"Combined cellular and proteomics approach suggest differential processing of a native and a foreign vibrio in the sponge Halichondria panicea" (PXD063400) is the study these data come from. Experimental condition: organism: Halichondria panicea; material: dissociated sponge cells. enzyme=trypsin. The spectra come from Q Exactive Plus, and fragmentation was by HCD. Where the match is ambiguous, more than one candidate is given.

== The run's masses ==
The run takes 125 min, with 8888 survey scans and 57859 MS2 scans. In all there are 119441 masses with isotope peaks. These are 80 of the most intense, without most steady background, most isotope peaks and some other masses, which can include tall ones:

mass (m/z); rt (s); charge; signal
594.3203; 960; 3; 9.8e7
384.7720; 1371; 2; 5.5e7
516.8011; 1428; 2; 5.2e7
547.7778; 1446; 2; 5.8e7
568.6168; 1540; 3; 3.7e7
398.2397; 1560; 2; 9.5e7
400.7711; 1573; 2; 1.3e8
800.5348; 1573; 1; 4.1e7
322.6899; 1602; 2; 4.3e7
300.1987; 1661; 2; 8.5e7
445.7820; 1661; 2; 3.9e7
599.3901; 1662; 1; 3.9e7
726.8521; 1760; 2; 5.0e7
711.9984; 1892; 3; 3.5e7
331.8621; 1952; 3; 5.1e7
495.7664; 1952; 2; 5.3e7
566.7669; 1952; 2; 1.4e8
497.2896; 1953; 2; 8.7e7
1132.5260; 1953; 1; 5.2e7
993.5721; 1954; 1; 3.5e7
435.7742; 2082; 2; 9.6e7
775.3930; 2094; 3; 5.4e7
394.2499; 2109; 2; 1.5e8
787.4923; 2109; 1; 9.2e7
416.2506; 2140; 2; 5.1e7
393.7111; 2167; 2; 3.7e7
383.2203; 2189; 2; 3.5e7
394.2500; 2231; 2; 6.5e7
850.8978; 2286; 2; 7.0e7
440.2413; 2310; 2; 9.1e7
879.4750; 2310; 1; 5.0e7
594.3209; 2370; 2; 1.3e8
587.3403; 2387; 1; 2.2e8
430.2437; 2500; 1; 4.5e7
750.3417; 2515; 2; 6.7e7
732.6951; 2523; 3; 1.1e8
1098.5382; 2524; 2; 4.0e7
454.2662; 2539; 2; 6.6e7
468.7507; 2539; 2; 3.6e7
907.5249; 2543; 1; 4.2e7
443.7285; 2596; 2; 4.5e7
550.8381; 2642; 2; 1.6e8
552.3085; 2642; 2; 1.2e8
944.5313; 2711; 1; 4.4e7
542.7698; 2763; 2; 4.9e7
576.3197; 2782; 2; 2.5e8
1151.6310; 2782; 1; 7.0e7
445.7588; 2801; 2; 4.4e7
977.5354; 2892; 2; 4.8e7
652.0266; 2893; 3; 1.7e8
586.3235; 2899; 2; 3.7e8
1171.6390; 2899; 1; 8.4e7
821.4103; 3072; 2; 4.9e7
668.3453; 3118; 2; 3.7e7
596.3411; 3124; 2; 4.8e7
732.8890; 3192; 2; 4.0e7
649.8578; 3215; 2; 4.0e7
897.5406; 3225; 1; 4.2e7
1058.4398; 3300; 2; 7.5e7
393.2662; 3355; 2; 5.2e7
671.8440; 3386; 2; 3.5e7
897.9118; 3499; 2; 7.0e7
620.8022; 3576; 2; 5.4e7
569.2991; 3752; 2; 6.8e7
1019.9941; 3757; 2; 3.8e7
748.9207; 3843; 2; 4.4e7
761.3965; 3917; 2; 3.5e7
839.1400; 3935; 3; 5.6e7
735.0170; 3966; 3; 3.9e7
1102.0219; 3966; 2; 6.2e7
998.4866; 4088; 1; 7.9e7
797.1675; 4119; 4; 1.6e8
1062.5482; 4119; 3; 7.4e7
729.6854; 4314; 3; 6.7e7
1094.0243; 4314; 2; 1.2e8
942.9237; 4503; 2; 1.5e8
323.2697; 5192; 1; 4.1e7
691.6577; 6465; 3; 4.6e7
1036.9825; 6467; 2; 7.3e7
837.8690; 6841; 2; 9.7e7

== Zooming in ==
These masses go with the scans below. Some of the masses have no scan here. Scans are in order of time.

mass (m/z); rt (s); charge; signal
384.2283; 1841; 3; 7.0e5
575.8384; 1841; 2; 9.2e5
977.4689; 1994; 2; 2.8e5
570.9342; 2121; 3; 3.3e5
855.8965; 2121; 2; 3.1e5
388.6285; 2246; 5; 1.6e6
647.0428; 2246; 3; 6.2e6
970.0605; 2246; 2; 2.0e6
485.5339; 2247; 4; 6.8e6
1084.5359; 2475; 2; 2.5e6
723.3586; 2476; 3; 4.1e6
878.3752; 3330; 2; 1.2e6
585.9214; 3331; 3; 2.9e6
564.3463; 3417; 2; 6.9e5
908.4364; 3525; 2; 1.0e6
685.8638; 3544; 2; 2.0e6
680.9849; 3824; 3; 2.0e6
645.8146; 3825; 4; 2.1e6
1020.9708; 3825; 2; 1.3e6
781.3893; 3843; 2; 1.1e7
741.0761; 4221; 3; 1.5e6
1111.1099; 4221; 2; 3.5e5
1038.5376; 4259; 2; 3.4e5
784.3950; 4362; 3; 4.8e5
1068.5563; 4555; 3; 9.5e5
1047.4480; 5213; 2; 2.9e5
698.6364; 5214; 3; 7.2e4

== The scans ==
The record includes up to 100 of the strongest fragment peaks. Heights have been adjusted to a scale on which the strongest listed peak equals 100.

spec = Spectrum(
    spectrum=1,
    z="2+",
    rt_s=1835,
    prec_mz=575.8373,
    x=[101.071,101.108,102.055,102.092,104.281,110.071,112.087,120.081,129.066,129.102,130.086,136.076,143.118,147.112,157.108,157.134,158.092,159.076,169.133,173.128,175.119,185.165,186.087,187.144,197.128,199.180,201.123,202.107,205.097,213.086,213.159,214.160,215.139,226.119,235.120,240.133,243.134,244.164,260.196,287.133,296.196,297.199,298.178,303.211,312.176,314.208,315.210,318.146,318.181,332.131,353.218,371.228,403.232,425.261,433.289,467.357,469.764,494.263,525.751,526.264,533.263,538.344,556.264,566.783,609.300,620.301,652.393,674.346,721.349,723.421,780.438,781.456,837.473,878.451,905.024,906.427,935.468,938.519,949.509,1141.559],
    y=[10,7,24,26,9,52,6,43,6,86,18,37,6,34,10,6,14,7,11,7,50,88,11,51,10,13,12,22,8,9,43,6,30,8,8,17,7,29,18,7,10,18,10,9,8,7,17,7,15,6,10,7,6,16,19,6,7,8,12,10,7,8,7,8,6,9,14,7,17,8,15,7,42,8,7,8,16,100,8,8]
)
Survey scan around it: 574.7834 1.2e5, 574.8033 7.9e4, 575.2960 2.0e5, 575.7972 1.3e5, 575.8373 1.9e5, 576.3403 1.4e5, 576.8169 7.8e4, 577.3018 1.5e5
Ion assignments:
938.519: y9
185.165: a2
110.071: immonium H
175.119: y1
213.159: b2
837.473: y8
425.261: y3
318.181: y5-NH3++
780.438: y7
652.393: y5
158.092: y1-NH3
186.087: int. GGA
353.218: b4-H2O
157.108: y1-H2O
296.196: b3-H2O
312.176: y2
538.344: y4
723.421: y6
469.764: y9++
371.228: b4
314.208: b3
287.133: int. TGGA
112.087: immonium R-NH3
Candidate peptides:
1) VLTGGANILHR (0.99)

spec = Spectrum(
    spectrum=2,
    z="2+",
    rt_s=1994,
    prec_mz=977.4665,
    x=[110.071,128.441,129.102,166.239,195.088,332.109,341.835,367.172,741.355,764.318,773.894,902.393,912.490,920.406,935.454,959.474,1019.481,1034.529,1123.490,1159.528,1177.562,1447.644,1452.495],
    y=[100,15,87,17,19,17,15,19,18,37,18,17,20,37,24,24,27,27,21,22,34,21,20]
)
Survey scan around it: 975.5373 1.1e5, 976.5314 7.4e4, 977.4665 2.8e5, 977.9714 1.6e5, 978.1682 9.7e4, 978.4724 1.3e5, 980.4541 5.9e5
Ion assignments:
110.071: immonium H
920.406: y9
764.318: y7
1177.562: y12
1034.529: b10
1019.481: y10
935.454: b9
1159.528: y12-H2O
195.088: int. GH
367.172: y4-H2O
902.393: y9-H2O
Candidate peptides:
1) KYSQGNVSAVGVTYDGHTA (0.60)

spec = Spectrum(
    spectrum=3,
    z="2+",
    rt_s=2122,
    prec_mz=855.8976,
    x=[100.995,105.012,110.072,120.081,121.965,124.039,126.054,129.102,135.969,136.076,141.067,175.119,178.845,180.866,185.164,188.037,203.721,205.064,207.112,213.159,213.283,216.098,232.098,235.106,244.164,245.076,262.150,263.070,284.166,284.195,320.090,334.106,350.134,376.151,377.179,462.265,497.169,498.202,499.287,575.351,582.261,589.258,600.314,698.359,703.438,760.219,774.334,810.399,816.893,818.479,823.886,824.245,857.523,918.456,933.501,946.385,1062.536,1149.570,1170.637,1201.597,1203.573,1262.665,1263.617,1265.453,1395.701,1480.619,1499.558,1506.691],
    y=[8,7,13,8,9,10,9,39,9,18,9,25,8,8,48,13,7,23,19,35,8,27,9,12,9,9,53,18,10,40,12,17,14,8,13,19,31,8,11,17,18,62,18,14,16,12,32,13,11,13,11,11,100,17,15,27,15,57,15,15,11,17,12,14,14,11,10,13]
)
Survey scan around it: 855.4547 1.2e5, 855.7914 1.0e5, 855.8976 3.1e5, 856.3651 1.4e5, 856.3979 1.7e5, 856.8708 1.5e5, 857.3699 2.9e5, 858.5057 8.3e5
Ion assignments:
1149.570: y10
262.150: y2
175.119: y1
205.064: b2
462.265: y4
575.351: y5
1262.665: y11
703.438: y6
933.501: y8
1062.536: y9
818.479: y7
320.090: b3
141.067: b2-CH4SO
Candidate peptides:
1) GM(+15.99)DELSEDDKLTVSR (0.99)

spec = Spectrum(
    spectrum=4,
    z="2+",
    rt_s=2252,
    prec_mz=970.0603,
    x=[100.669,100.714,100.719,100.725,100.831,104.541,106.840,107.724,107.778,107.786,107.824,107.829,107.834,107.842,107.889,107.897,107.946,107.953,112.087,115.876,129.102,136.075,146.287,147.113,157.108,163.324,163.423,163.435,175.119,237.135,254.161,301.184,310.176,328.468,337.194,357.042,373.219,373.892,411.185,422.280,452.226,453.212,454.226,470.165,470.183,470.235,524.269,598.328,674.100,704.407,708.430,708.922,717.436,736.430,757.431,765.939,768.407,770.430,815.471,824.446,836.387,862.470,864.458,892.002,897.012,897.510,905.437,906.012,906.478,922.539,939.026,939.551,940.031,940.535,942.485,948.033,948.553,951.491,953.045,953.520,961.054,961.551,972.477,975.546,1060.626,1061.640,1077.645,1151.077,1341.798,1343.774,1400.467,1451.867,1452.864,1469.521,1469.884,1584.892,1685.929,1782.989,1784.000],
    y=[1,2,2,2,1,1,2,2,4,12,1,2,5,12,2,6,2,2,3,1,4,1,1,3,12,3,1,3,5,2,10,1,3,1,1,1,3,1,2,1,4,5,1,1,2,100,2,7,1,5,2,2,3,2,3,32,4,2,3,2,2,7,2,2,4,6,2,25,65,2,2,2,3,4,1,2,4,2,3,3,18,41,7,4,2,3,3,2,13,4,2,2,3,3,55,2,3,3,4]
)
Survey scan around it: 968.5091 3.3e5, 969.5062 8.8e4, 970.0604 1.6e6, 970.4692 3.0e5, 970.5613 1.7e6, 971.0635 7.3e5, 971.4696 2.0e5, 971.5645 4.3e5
Ion assignments:
470.235: b4
1469.884: y12
961.551: p-NH3++
765.939: b13++
961.054: p-H2O++
1341.798: y11
254.161: b2
862.470: y7
598.328: b5
897.510: b15++ M+1
453.212: b4-NH3
897.012: b15++
129.102: y1-H2O
1784.000: y15 M+1
975.546: y8
452.226: b4-H2O
757.431: b13-NH3++
1685.929: y14
815.471: b14++
310.176: y2
1452.864: y12-NH3
1077.645: b9
1782.989: y15
112.087: immonium R-NH3
147.113: y1
1060.626: b9-NH3
892.002: y15++
1451.867: y12-H2O
708.430: b12++
524.269: y4
1584.892: y13
237.135: b2-NH3
454.226: int. PLQD
337.194: b3-H2O
136.075: immonium Y
Candidate peptides:
1) RPTDKPLRLPLQDVYK (0.99)

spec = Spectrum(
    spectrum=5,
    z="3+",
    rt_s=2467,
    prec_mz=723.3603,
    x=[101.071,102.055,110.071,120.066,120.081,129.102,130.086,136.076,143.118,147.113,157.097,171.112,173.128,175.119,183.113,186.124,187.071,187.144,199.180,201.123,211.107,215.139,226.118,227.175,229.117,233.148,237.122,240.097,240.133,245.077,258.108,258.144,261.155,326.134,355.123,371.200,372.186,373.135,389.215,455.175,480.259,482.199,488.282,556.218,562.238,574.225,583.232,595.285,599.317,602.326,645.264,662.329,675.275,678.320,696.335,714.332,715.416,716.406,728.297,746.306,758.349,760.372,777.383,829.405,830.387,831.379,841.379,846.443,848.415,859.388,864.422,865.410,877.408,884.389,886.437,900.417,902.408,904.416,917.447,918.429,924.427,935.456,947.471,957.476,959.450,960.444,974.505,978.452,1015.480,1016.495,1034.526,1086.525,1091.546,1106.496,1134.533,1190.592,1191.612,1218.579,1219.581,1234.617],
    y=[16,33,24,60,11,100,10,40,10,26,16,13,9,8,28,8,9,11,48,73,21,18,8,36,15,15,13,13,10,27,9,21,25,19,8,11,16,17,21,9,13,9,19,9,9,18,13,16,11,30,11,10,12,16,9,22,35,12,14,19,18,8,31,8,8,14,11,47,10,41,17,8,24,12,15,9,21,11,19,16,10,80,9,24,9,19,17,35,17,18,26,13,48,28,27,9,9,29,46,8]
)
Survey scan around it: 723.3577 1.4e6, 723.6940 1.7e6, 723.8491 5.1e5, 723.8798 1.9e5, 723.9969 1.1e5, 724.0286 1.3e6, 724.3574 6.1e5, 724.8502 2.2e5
Ion assignments:
935.456: b9
120.066: y1
1091.546: b11
859.388: y8-H2O
136.076: immonium Y
978.452: y9
102.055: y1-H2O
777.383: b7
1134.533: y11
1034.526: b10
110.071: immonium H
877.408: y8
714.332: y7
258.144: int. VSA
917.447: b9-H2O
960.444: y9-H2O
1016.495: b20-NH3++
215.139: y2-H2O
864.422: b8
678.320: b6
372.186: int. NVSA
101.071: immonium Q
918.429: b9-NH3
886.437: y18-H2O++
233.148: y2
599.317: y6
924.427: b18-NH3++
240.133: int. VSA-H2O
696.335: y14++
959.450: b19-H2O++
760.372: b7-NH3
Candidate peptides:
1) KYSQGNVSAVGVTYDGHTALT (0.99)

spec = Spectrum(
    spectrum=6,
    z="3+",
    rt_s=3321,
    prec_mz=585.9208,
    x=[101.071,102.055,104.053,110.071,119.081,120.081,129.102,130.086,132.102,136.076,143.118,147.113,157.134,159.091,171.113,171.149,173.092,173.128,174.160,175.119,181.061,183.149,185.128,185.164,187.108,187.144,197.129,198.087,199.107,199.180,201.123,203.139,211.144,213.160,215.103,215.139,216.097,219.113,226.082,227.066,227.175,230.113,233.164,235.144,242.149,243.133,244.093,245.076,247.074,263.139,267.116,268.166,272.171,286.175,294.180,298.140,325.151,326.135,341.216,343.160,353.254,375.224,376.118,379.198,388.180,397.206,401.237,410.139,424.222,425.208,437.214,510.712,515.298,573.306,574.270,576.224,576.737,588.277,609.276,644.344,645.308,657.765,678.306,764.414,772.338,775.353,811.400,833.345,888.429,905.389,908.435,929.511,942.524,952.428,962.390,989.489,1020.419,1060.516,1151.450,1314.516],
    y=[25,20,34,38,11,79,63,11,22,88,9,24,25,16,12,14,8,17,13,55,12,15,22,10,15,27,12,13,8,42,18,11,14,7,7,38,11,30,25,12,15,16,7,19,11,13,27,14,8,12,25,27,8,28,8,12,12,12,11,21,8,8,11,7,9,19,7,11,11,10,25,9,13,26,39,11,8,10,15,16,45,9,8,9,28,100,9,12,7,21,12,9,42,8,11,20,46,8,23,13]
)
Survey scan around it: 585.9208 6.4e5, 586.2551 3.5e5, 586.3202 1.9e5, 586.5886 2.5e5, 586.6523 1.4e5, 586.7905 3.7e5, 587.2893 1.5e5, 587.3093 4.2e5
Ion assignments:
136.076: immonium Y
120.081: immonium F
175.119: y1
1020.419: y8
645.308: y5
574.270: y4
110.071: immonium H
104.053: immonium M
219.113: y3++
244.093: b2
437.214: y3
226.082: b2-H2O
101.071: a1
1151.450: y9
905.389: y7
343.160: b3
102.055: immonium E
1314.516: y10
833.345: b7-H2O
227.066: b2-NH3
325.151: b3-H2O
326.135: b3-NH3
216.097: a2
376.118: int. MDE
424.222: b4-H2O
410.139: int. YMD
576.224: y9++
962.390: b8-H2O
425.208: b4-NH3
510.712: y8++
657.765: y10++
Candidate peptides:
1) QDVVYMDEMAHFDR (0.99)

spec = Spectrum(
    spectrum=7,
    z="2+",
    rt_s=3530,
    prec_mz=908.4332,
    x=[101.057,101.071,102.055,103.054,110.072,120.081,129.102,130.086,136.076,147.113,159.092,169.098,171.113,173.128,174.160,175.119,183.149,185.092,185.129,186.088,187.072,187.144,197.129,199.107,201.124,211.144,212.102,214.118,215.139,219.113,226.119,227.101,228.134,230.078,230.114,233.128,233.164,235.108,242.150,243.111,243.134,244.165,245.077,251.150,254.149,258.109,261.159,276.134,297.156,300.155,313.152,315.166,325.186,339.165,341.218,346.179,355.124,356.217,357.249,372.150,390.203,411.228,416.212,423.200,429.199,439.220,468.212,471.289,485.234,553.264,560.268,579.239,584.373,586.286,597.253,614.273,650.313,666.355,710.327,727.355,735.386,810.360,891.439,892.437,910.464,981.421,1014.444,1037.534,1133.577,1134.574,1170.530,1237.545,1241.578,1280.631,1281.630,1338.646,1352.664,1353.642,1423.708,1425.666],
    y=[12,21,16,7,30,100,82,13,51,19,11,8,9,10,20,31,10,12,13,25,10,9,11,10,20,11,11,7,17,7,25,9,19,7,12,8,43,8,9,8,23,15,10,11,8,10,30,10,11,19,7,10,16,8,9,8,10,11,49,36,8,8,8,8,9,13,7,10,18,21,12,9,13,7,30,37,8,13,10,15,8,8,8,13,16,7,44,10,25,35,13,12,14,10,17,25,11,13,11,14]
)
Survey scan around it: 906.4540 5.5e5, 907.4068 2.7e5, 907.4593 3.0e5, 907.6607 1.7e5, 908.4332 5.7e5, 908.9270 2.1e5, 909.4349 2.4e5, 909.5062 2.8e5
Ion assignments:
120.081: immonium F
129.102: y1-H2O
261.159: y2
1338.646: b11
101.071: immonium Q
553.264: b9-NH3++
147.113: y1
102.055: immonium E
1425.666: b12
130.086: y1-NH3
390.203: y3
468.212: y8++
Candidate peptides:
1) KTFDM(+15.99)IQEISESENK with an M+1 precursor (0.25)

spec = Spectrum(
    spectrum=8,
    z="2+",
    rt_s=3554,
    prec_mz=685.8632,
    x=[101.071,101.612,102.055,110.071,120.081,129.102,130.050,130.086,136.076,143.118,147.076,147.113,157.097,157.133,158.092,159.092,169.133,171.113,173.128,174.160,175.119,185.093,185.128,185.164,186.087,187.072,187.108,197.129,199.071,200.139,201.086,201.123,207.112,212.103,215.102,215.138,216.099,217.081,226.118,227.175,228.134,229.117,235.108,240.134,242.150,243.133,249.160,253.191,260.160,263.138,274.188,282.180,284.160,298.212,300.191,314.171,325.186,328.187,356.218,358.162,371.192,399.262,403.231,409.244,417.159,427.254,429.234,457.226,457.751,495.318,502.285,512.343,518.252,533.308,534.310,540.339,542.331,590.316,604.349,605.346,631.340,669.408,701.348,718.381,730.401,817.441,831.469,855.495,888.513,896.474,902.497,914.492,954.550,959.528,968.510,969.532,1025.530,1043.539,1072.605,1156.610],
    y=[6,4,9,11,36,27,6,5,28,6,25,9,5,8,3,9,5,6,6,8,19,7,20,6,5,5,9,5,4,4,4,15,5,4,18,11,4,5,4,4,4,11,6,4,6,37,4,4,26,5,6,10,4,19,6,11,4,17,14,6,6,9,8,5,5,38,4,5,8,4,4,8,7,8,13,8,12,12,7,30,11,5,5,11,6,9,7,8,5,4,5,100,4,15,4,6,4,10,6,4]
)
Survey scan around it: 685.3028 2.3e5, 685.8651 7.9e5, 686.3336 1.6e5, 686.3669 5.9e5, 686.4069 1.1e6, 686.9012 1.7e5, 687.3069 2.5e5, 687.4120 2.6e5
Ion assignments:
914.492: y8
175.119: y1
215.102: b2
328.187: b3
631.340: y5
1043.539: y9
817.441: y7
102.055: immonium E
187.108: a2
457.751: y8++
403.231: y3
518.252: y4
274.188: y2
300.191: a3
730.401: y6
358.162: int. DLE
457.226: b4
1025.530: y9-H2O
429.234: a4
284.160: int. PSV
1156.610: y10
896.474: y8-H2O
158.092: y1-NH3
Candidate peptides:
1) VDLEPSVIDEVR (0.99)

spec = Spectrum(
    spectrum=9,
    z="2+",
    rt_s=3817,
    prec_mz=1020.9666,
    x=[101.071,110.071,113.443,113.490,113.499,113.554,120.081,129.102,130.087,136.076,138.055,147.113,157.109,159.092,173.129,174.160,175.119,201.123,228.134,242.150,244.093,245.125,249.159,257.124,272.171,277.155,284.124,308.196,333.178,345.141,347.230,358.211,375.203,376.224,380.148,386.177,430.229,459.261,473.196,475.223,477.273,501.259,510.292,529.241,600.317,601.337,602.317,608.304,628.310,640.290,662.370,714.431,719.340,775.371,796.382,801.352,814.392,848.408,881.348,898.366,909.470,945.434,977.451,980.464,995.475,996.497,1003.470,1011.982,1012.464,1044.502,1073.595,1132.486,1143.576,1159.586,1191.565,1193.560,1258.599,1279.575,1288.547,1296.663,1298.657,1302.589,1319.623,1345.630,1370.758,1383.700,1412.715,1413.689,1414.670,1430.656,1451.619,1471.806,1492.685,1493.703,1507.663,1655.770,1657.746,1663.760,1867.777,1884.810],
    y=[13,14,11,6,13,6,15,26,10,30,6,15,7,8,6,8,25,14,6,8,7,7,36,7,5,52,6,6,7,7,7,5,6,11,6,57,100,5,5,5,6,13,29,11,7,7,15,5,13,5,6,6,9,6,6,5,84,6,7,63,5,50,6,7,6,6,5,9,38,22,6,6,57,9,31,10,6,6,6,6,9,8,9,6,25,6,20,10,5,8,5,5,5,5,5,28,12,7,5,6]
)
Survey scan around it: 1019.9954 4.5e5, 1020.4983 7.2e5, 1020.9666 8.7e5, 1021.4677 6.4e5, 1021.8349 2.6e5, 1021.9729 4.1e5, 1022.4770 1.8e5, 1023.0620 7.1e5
Ion assignments:
898.366: b7
1143.576: y10
386.177: b3
1012.464: p-NH3++
136.076: immonium Y
1655.770: y14
175.119: y1
120.081: immonium F
101.071: immonium Q
1011.982: p-H2O++
881.348: b7-NH3
245.125: y2-NH3
157.109: y1-H2O
996.497: y9
1288.547: b11
1884.810: y16
1258.599: y11
1345.630: y12
1132.486: b9
1492.685: y13
1867.777: y16-NH3
1451.619: b12
358.211: y3-NH3
909.470: y8
Candidate peptides:
1) RNDYFSDFSGVYSQISR (0.90)

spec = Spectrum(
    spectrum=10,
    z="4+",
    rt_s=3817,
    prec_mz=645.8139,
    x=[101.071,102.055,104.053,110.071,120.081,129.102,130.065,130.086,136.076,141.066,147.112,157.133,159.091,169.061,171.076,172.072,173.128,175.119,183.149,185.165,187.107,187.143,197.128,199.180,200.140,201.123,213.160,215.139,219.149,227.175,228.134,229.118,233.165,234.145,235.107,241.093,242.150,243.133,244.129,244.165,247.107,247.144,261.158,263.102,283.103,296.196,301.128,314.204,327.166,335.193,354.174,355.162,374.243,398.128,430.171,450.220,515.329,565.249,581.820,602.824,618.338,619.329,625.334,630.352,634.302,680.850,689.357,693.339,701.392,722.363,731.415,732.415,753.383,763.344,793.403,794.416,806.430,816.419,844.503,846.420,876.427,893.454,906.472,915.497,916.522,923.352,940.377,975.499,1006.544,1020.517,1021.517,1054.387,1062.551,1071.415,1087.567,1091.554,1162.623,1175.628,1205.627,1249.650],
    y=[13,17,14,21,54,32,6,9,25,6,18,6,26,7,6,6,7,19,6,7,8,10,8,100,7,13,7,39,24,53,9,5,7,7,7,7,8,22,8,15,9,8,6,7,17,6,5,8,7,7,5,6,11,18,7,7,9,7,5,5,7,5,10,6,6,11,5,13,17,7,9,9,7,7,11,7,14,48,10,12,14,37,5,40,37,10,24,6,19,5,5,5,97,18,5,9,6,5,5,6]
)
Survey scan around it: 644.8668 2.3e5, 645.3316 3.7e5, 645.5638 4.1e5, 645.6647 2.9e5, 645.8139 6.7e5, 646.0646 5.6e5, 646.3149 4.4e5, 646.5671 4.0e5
Ion assignments:
893.454: y8
129.102: y1-H2O
136.076: immonium Y
940.377: b8-H2O
110.071: immonium H
1006.544: y9
398.128: b4-H2O
1071.415: b9-H2O
147.112: y1
102.055: a1
283.103: b3-H2O
876.427: y16++
104.053: immonium M
806.430: y7
693.339: y6
680.850: y13-H2O++
625.334: y12++
130.086: y1-NH3
314.204: int. ISL
244.129: int. SGV
335.193: y3
565.249: y5
430.171: int. YHE
722.363: y19+++
169.061: b2-H2O
450.220: y4
234.145: y2
1249.650: y12
296.196: int. ISL-H2O
1162.623: y11
581.820: y11++
Candidate peptides:
1) EGNDLYHEMIESGVISLKDDTSK (0.90)

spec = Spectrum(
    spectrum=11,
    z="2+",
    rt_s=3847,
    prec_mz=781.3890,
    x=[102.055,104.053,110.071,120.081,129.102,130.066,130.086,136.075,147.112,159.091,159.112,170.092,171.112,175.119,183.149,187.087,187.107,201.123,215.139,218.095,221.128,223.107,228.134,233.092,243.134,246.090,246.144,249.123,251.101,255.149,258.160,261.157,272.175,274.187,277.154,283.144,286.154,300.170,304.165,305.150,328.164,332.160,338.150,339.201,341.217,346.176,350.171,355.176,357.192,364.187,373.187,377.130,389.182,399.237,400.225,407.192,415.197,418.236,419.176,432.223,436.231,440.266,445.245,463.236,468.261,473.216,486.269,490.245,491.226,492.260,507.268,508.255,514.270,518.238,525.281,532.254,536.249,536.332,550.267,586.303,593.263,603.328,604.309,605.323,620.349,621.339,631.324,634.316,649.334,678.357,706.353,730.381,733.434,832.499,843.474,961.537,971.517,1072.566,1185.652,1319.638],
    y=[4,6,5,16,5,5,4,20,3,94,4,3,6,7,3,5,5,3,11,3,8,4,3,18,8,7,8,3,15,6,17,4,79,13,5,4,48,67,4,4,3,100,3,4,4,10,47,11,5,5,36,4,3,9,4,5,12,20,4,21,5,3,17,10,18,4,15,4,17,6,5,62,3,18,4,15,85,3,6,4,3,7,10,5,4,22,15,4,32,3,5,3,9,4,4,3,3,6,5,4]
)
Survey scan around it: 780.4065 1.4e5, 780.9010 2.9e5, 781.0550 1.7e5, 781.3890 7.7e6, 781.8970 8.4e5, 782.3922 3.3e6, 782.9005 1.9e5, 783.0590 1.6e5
Ion assignments:
120.081: immonium F
215.139: a2
733.434: y7
243.134: b2
175.119: y1
603.328: y6-NH3
436.231: y4
507.268: y5
490.245: y5-NH3
1319.638: y12
620.349: y6
832.499: y8
102.055: immonium E
961.537: y9
Candidate peptides:
1) IEENDEVLIAGFGR (0.55)

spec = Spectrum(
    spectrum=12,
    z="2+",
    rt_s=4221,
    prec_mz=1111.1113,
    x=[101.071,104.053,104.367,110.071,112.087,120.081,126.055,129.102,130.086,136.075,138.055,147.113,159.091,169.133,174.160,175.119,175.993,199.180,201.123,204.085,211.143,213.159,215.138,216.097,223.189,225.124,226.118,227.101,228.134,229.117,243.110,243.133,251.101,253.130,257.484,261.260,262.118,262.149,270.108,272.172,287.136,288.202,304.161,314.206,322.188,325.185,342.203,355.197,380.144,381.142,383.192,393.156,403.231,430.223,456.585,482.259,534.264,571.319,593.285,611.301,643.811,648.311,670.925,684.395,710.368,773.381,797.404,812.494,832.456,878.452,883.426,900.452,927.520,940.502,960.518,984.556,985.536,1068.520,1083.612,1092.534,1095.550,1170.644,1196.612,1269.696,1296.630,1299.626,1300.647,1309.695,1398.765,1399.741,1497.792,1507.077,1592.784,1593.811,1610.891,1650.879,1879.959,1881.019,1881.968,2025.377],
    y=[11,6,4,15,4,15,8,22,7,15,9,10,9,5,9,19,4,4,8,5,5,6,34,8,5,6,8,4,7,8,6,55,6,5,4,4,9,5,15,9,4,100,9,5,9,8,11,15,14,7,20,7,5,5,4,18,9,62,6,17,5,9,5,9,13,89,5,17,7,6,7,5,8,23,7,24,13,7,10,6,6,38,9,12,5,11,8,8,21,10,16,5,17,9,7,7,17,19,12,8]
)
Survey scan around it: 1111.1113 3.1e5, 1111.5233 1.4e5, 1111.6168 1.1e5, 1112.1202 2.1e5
Ion assignments:
288.202: y2
571.319: y5
243.133: b2
1170.644: y11
215.138: a2
984.556: y9
940.502: y18++
1398.765: y13
383.192: int. PGDL
175.119: y1
482.259: int. PGDLV
611.301: b6
812.494: y7
270.108: int. PGD
1269.696: y12
342.203: b3
1083.612: y10
684.395: y6
927.520: y8
1650.879: b16
1610.891: y15
225.124: b2-H2O
593.285: b6-H2O
403.231: y3
314.206: a3
112.087: immonium R-NH3
Candidate peptides:
1) ELVPGDLVEVSVGDKIPADLR (0.98)

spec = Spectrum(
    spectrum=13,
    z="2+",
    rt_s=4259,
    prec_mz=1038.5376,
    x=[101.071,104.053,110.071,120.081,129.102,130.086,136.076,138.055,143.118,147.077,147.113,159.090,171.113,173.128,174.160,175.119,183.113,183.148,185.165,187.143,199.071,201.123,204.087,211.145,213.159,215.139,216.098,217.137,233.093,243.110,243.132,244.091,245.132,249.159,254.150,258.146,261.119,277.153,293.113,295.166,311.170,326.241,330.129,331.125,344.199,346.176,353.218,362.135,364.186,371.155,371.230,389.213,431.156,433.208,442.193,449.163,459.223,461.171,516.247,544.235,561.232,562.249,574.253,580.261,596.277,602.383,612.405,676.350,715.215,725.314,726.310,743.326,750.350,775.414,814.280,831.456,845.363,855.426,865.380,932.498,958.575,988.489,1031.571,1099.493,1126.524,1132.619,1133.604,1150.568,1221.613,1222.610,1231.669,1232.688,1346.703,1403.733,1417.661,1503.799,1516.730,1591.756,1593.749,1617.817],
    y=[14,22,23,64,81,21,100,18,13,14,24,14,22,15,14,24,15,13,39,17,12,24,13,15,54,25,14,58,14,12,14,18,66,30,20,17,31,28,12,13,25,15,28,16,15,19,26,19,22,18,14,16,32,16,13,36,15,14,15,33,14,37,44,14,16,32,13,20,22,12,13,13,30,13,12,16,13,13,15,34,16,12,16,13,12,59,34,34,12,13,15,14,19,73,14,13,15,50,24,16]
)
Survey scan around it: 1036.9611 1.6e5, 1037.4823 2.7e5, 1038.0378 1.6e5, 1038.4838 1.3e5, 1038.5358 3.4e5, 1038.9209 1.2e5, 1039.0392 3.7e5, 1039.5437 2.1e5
Ion assignments:
129.102: y1-H2O
1403.733: y14
245.132: b2
1132.619: y11
217.137: a2
574.253: b5
932.498: y9
602.383: y6
330.129: int. VDD
147.113: y1
104.053: immonium M
130.086: y1-NH3
1346.703: y13
244.091: int. DGA
331.125: int. TND
831.456: y8
1617.817: y16
1031.571: y10
459.223: b4
344.199: b3
1231.669: y12
845.363: b8
1126.524: b11-H2O
Candidate peptides:
1) MIVDDVGDVTVTNDGATILK (0.90)

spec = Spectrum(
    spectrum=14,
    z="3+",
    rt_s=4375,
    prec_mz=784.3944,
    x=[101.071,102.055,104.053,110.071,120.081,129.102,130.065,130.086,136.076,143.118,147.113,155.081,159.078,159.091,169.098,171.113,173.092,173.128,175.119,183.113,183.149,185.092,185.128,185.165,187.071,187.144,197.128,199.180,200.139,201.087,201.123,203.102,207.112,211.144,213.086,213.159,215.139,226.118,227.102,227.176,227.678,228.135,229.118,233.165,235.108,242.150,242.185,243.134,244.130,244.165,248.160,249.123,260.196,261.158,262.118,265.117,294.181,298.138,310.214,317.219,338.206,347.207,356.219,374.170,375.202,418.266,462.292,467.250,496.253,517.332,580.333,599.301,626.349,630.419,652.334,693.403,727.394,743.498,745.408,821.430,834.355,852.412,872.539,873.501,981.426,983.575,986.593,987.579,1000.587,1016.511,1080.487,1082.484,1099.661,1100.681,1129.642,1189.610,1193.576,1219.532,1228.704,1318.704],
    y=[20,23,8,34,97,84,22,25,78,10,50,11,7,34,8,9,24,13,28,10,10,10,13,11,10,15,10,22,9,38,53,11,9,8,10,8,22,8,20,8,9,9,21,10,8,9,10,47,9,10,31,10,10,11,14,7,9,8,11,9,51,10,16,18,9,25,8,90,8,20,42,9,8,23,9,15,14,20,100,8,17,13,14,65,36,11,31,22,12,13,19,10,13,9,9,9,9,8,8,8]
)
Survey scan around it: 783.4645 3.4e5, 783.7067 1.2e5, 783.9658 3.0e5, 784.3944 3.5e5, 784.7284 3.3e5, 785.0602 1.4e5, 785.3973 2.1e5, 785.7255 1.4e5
Ion assignments:
120.081: immonium F
129.102: y1-H2O
201.123: y4-NH3++
338.206: int. EIL-H2O
147.113: y1
201.087: b2
130.086: y1-NH3
418.266: y4
173.092: a2
630.419: y6
102.055: immonium E
101.071: immonium Q
517.332: y5
743.498: y7
374.170: int. PEF
356.219: int. EIL
872.539: y8
1000.587: y9
983.575: y9-NH3
260.196: y2
242.185: y2-H2O
244.130: a3
1129.642: y10
317.219: y3
1228.704: y11
104.053: immonium M
298.138: int. EAP
Candidate peptides:
1) AEAPEFMEMSVEQEILVTGIK (0.99)

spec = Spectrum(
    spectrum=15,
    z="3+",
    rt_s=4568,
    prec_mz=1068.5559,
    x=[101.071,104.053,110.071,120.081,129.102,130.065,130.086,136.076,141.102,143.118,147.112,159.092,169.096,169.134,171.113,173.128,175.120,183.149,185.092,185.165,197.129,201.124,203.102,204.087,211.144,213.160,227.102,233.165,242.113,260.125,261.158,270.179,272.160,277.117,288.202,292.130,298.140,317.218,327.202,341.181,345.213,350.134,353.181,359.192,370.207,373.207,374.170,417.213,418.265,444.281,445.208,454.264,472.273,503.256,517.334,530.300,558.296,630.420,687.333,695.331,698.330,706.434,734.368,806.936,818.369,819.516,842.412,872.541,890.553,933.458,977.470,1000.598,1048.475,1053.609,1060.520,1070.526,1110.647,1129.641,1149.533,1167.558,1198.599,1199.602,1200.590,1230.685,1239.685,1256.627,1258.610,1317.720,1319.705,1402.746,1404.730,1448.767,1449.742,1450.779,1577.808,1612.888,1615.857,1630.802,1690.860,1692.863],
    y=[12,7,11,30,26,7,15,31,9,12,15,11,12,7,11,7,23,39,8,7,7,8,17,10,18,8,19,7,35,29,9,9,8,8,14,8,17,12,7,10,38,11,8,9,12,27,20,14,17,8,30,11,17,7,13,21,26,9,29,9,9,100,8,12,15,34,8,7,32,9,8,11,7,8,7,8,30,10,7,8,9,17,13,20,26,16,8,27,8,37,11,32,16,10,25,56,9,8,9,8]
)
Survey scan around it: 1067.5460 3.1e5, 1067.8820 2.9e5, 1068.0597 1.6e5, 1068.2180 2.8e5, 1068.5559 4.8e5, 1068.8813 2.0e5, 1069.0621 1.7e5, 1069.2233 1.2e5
Ion assignments:
120.081: immonium F
129.102: y1-H2O
418.265: y4
130.086: y1-NH3
147.112: y1
517.334: y5
317.218: y3
101.071: immonium Q
110.071: immonium H
1000.598: y9
1129.641: y10
630.420: y6
201.124: y4-NH3++
104.053: immonium M
872.541: y8
Candidate peptides:
1) SKNFAAIHAEAPEFVEM(+15.99)SVEQEILVTGIK (0.85)

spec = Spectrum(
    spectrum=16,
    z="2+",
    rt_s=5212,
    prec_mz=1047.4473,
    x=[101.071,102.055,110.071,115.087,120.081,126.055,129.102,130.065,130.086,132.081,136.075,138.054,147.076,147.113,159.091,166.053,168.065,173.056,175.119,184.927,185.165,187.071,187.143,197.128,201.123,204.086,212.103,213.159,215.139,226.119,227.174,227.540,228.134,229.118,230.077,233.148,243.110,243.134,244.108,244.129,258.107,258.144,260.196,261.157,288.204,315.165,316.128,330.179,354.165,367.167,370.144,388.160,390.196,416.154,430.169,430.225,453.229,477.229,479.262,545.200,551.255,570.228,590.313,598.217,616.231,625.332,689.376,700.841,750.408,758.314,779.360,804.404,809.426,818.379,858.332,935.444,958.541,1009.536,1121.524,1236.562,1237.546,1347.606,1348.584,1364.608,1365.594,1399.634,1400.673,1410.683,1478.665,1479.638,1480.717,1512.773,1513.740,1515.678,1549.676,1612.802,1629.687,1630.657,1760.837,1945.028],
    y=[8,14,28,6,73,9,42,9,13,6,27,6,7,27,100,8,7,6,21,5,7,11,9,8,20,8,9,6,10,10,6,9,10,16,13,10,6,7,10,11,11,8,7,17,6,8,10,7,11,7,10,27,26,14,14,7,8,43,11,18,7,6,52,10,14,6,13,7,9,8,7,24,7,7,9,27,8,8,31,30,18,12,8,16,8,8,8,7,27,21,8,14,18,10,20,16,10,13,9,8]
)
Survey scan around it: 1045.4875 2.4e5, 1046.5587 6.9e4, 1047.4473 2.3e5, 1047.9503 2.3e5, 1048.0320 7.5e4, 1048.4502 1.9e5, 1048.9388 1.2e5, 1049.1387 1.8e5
Ion assignments:
159.091: immonium W
590.313: y6
477.229: y5
129.102: y1-H2O
1121.524: y10
1236.562: y11
147.113: y1
1478.665: y13
935.444: y9
390.196: y4
804.404: y8
1549.676: y14
545.200: b5
416.154: int. NDW
102.055: a1
430.169: b4
616.231: b6
689.376: y7
130.086: y1-NH3
187.071: b2
598.217: b6-H2O
858.332: b8
101.071: immonium Q
258.144: y2-H2O
315.165: y3-H2O
Candidate peptides:
1) EGGWDAQNDWMDVLSGGEK (0.95)

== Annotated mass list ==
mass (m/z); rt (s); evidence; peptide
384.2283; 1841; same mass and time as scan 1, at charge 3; VLTGGANILHR
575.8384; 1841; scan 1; VLTGGANILHR
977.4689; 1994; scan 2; KYSQGNVSAVGVTYDGHTA (uncertain)
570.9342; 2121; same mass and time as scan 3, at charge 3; GM(+15.99)DELSEDDKLTVSR
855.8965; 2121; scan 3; GM(+15.99)DELSEDDKLTVSR
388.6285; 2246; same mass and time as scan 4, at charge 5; RPTDKPLRLPLQDVYK
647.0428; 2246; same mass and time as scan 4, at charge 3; RPTDKPLRLPLQDVYK
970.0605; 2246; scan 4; RPTDKPLRLPLQDVYK
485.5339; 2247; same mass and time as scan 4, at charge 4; RPTDKPLRLPLQDVYK
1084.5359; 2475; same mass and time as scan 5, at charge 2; KYSQGNVSAVGVTYDGHTALT
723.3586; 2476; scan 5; KYSQGNVSAVGVTYDGHTALT
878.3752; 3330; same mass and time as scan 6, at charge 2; QDVVYMDEMAHFDR
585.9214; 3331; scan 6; QDVVYMDEMAHFDR
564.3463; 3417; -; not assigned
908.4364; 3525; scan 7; KTFDM(+15.99)IQEISESENK with an M+1 precursor (only a guess)
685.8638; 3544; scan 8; VDLEPSVIDEVR
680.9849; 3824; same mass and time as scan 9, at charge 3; RNDYFSDFSGVYSQISR
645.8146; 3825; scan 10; EGNDLYHEMIESGVISLKDDTSK
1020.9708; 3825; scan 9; RNDYFSDFSGVYSQISR
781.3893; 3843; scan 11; IEENDEVLIAGFGR (uncertain)
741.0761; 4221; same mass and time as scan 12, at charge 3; ELVPGDLVEVSVGDKIPADLR
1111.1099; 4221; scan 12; ELVPGDLVEVSVGDKIPADLR
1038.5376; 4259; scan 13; MIVDDVGDVTVTNDGATILK
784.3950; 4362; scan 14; AEAPEFMEMSVEQEILVTGIK
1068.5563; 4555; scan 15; SKNFAAIHAEAPEFVEM(+15.99)SVEQEILVTGIK
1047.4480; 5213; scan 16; EGGWDAQNDWMDVLSGGEK
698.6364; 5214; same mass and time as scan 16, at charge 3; EGGWDAQNDWMDVLSGGEK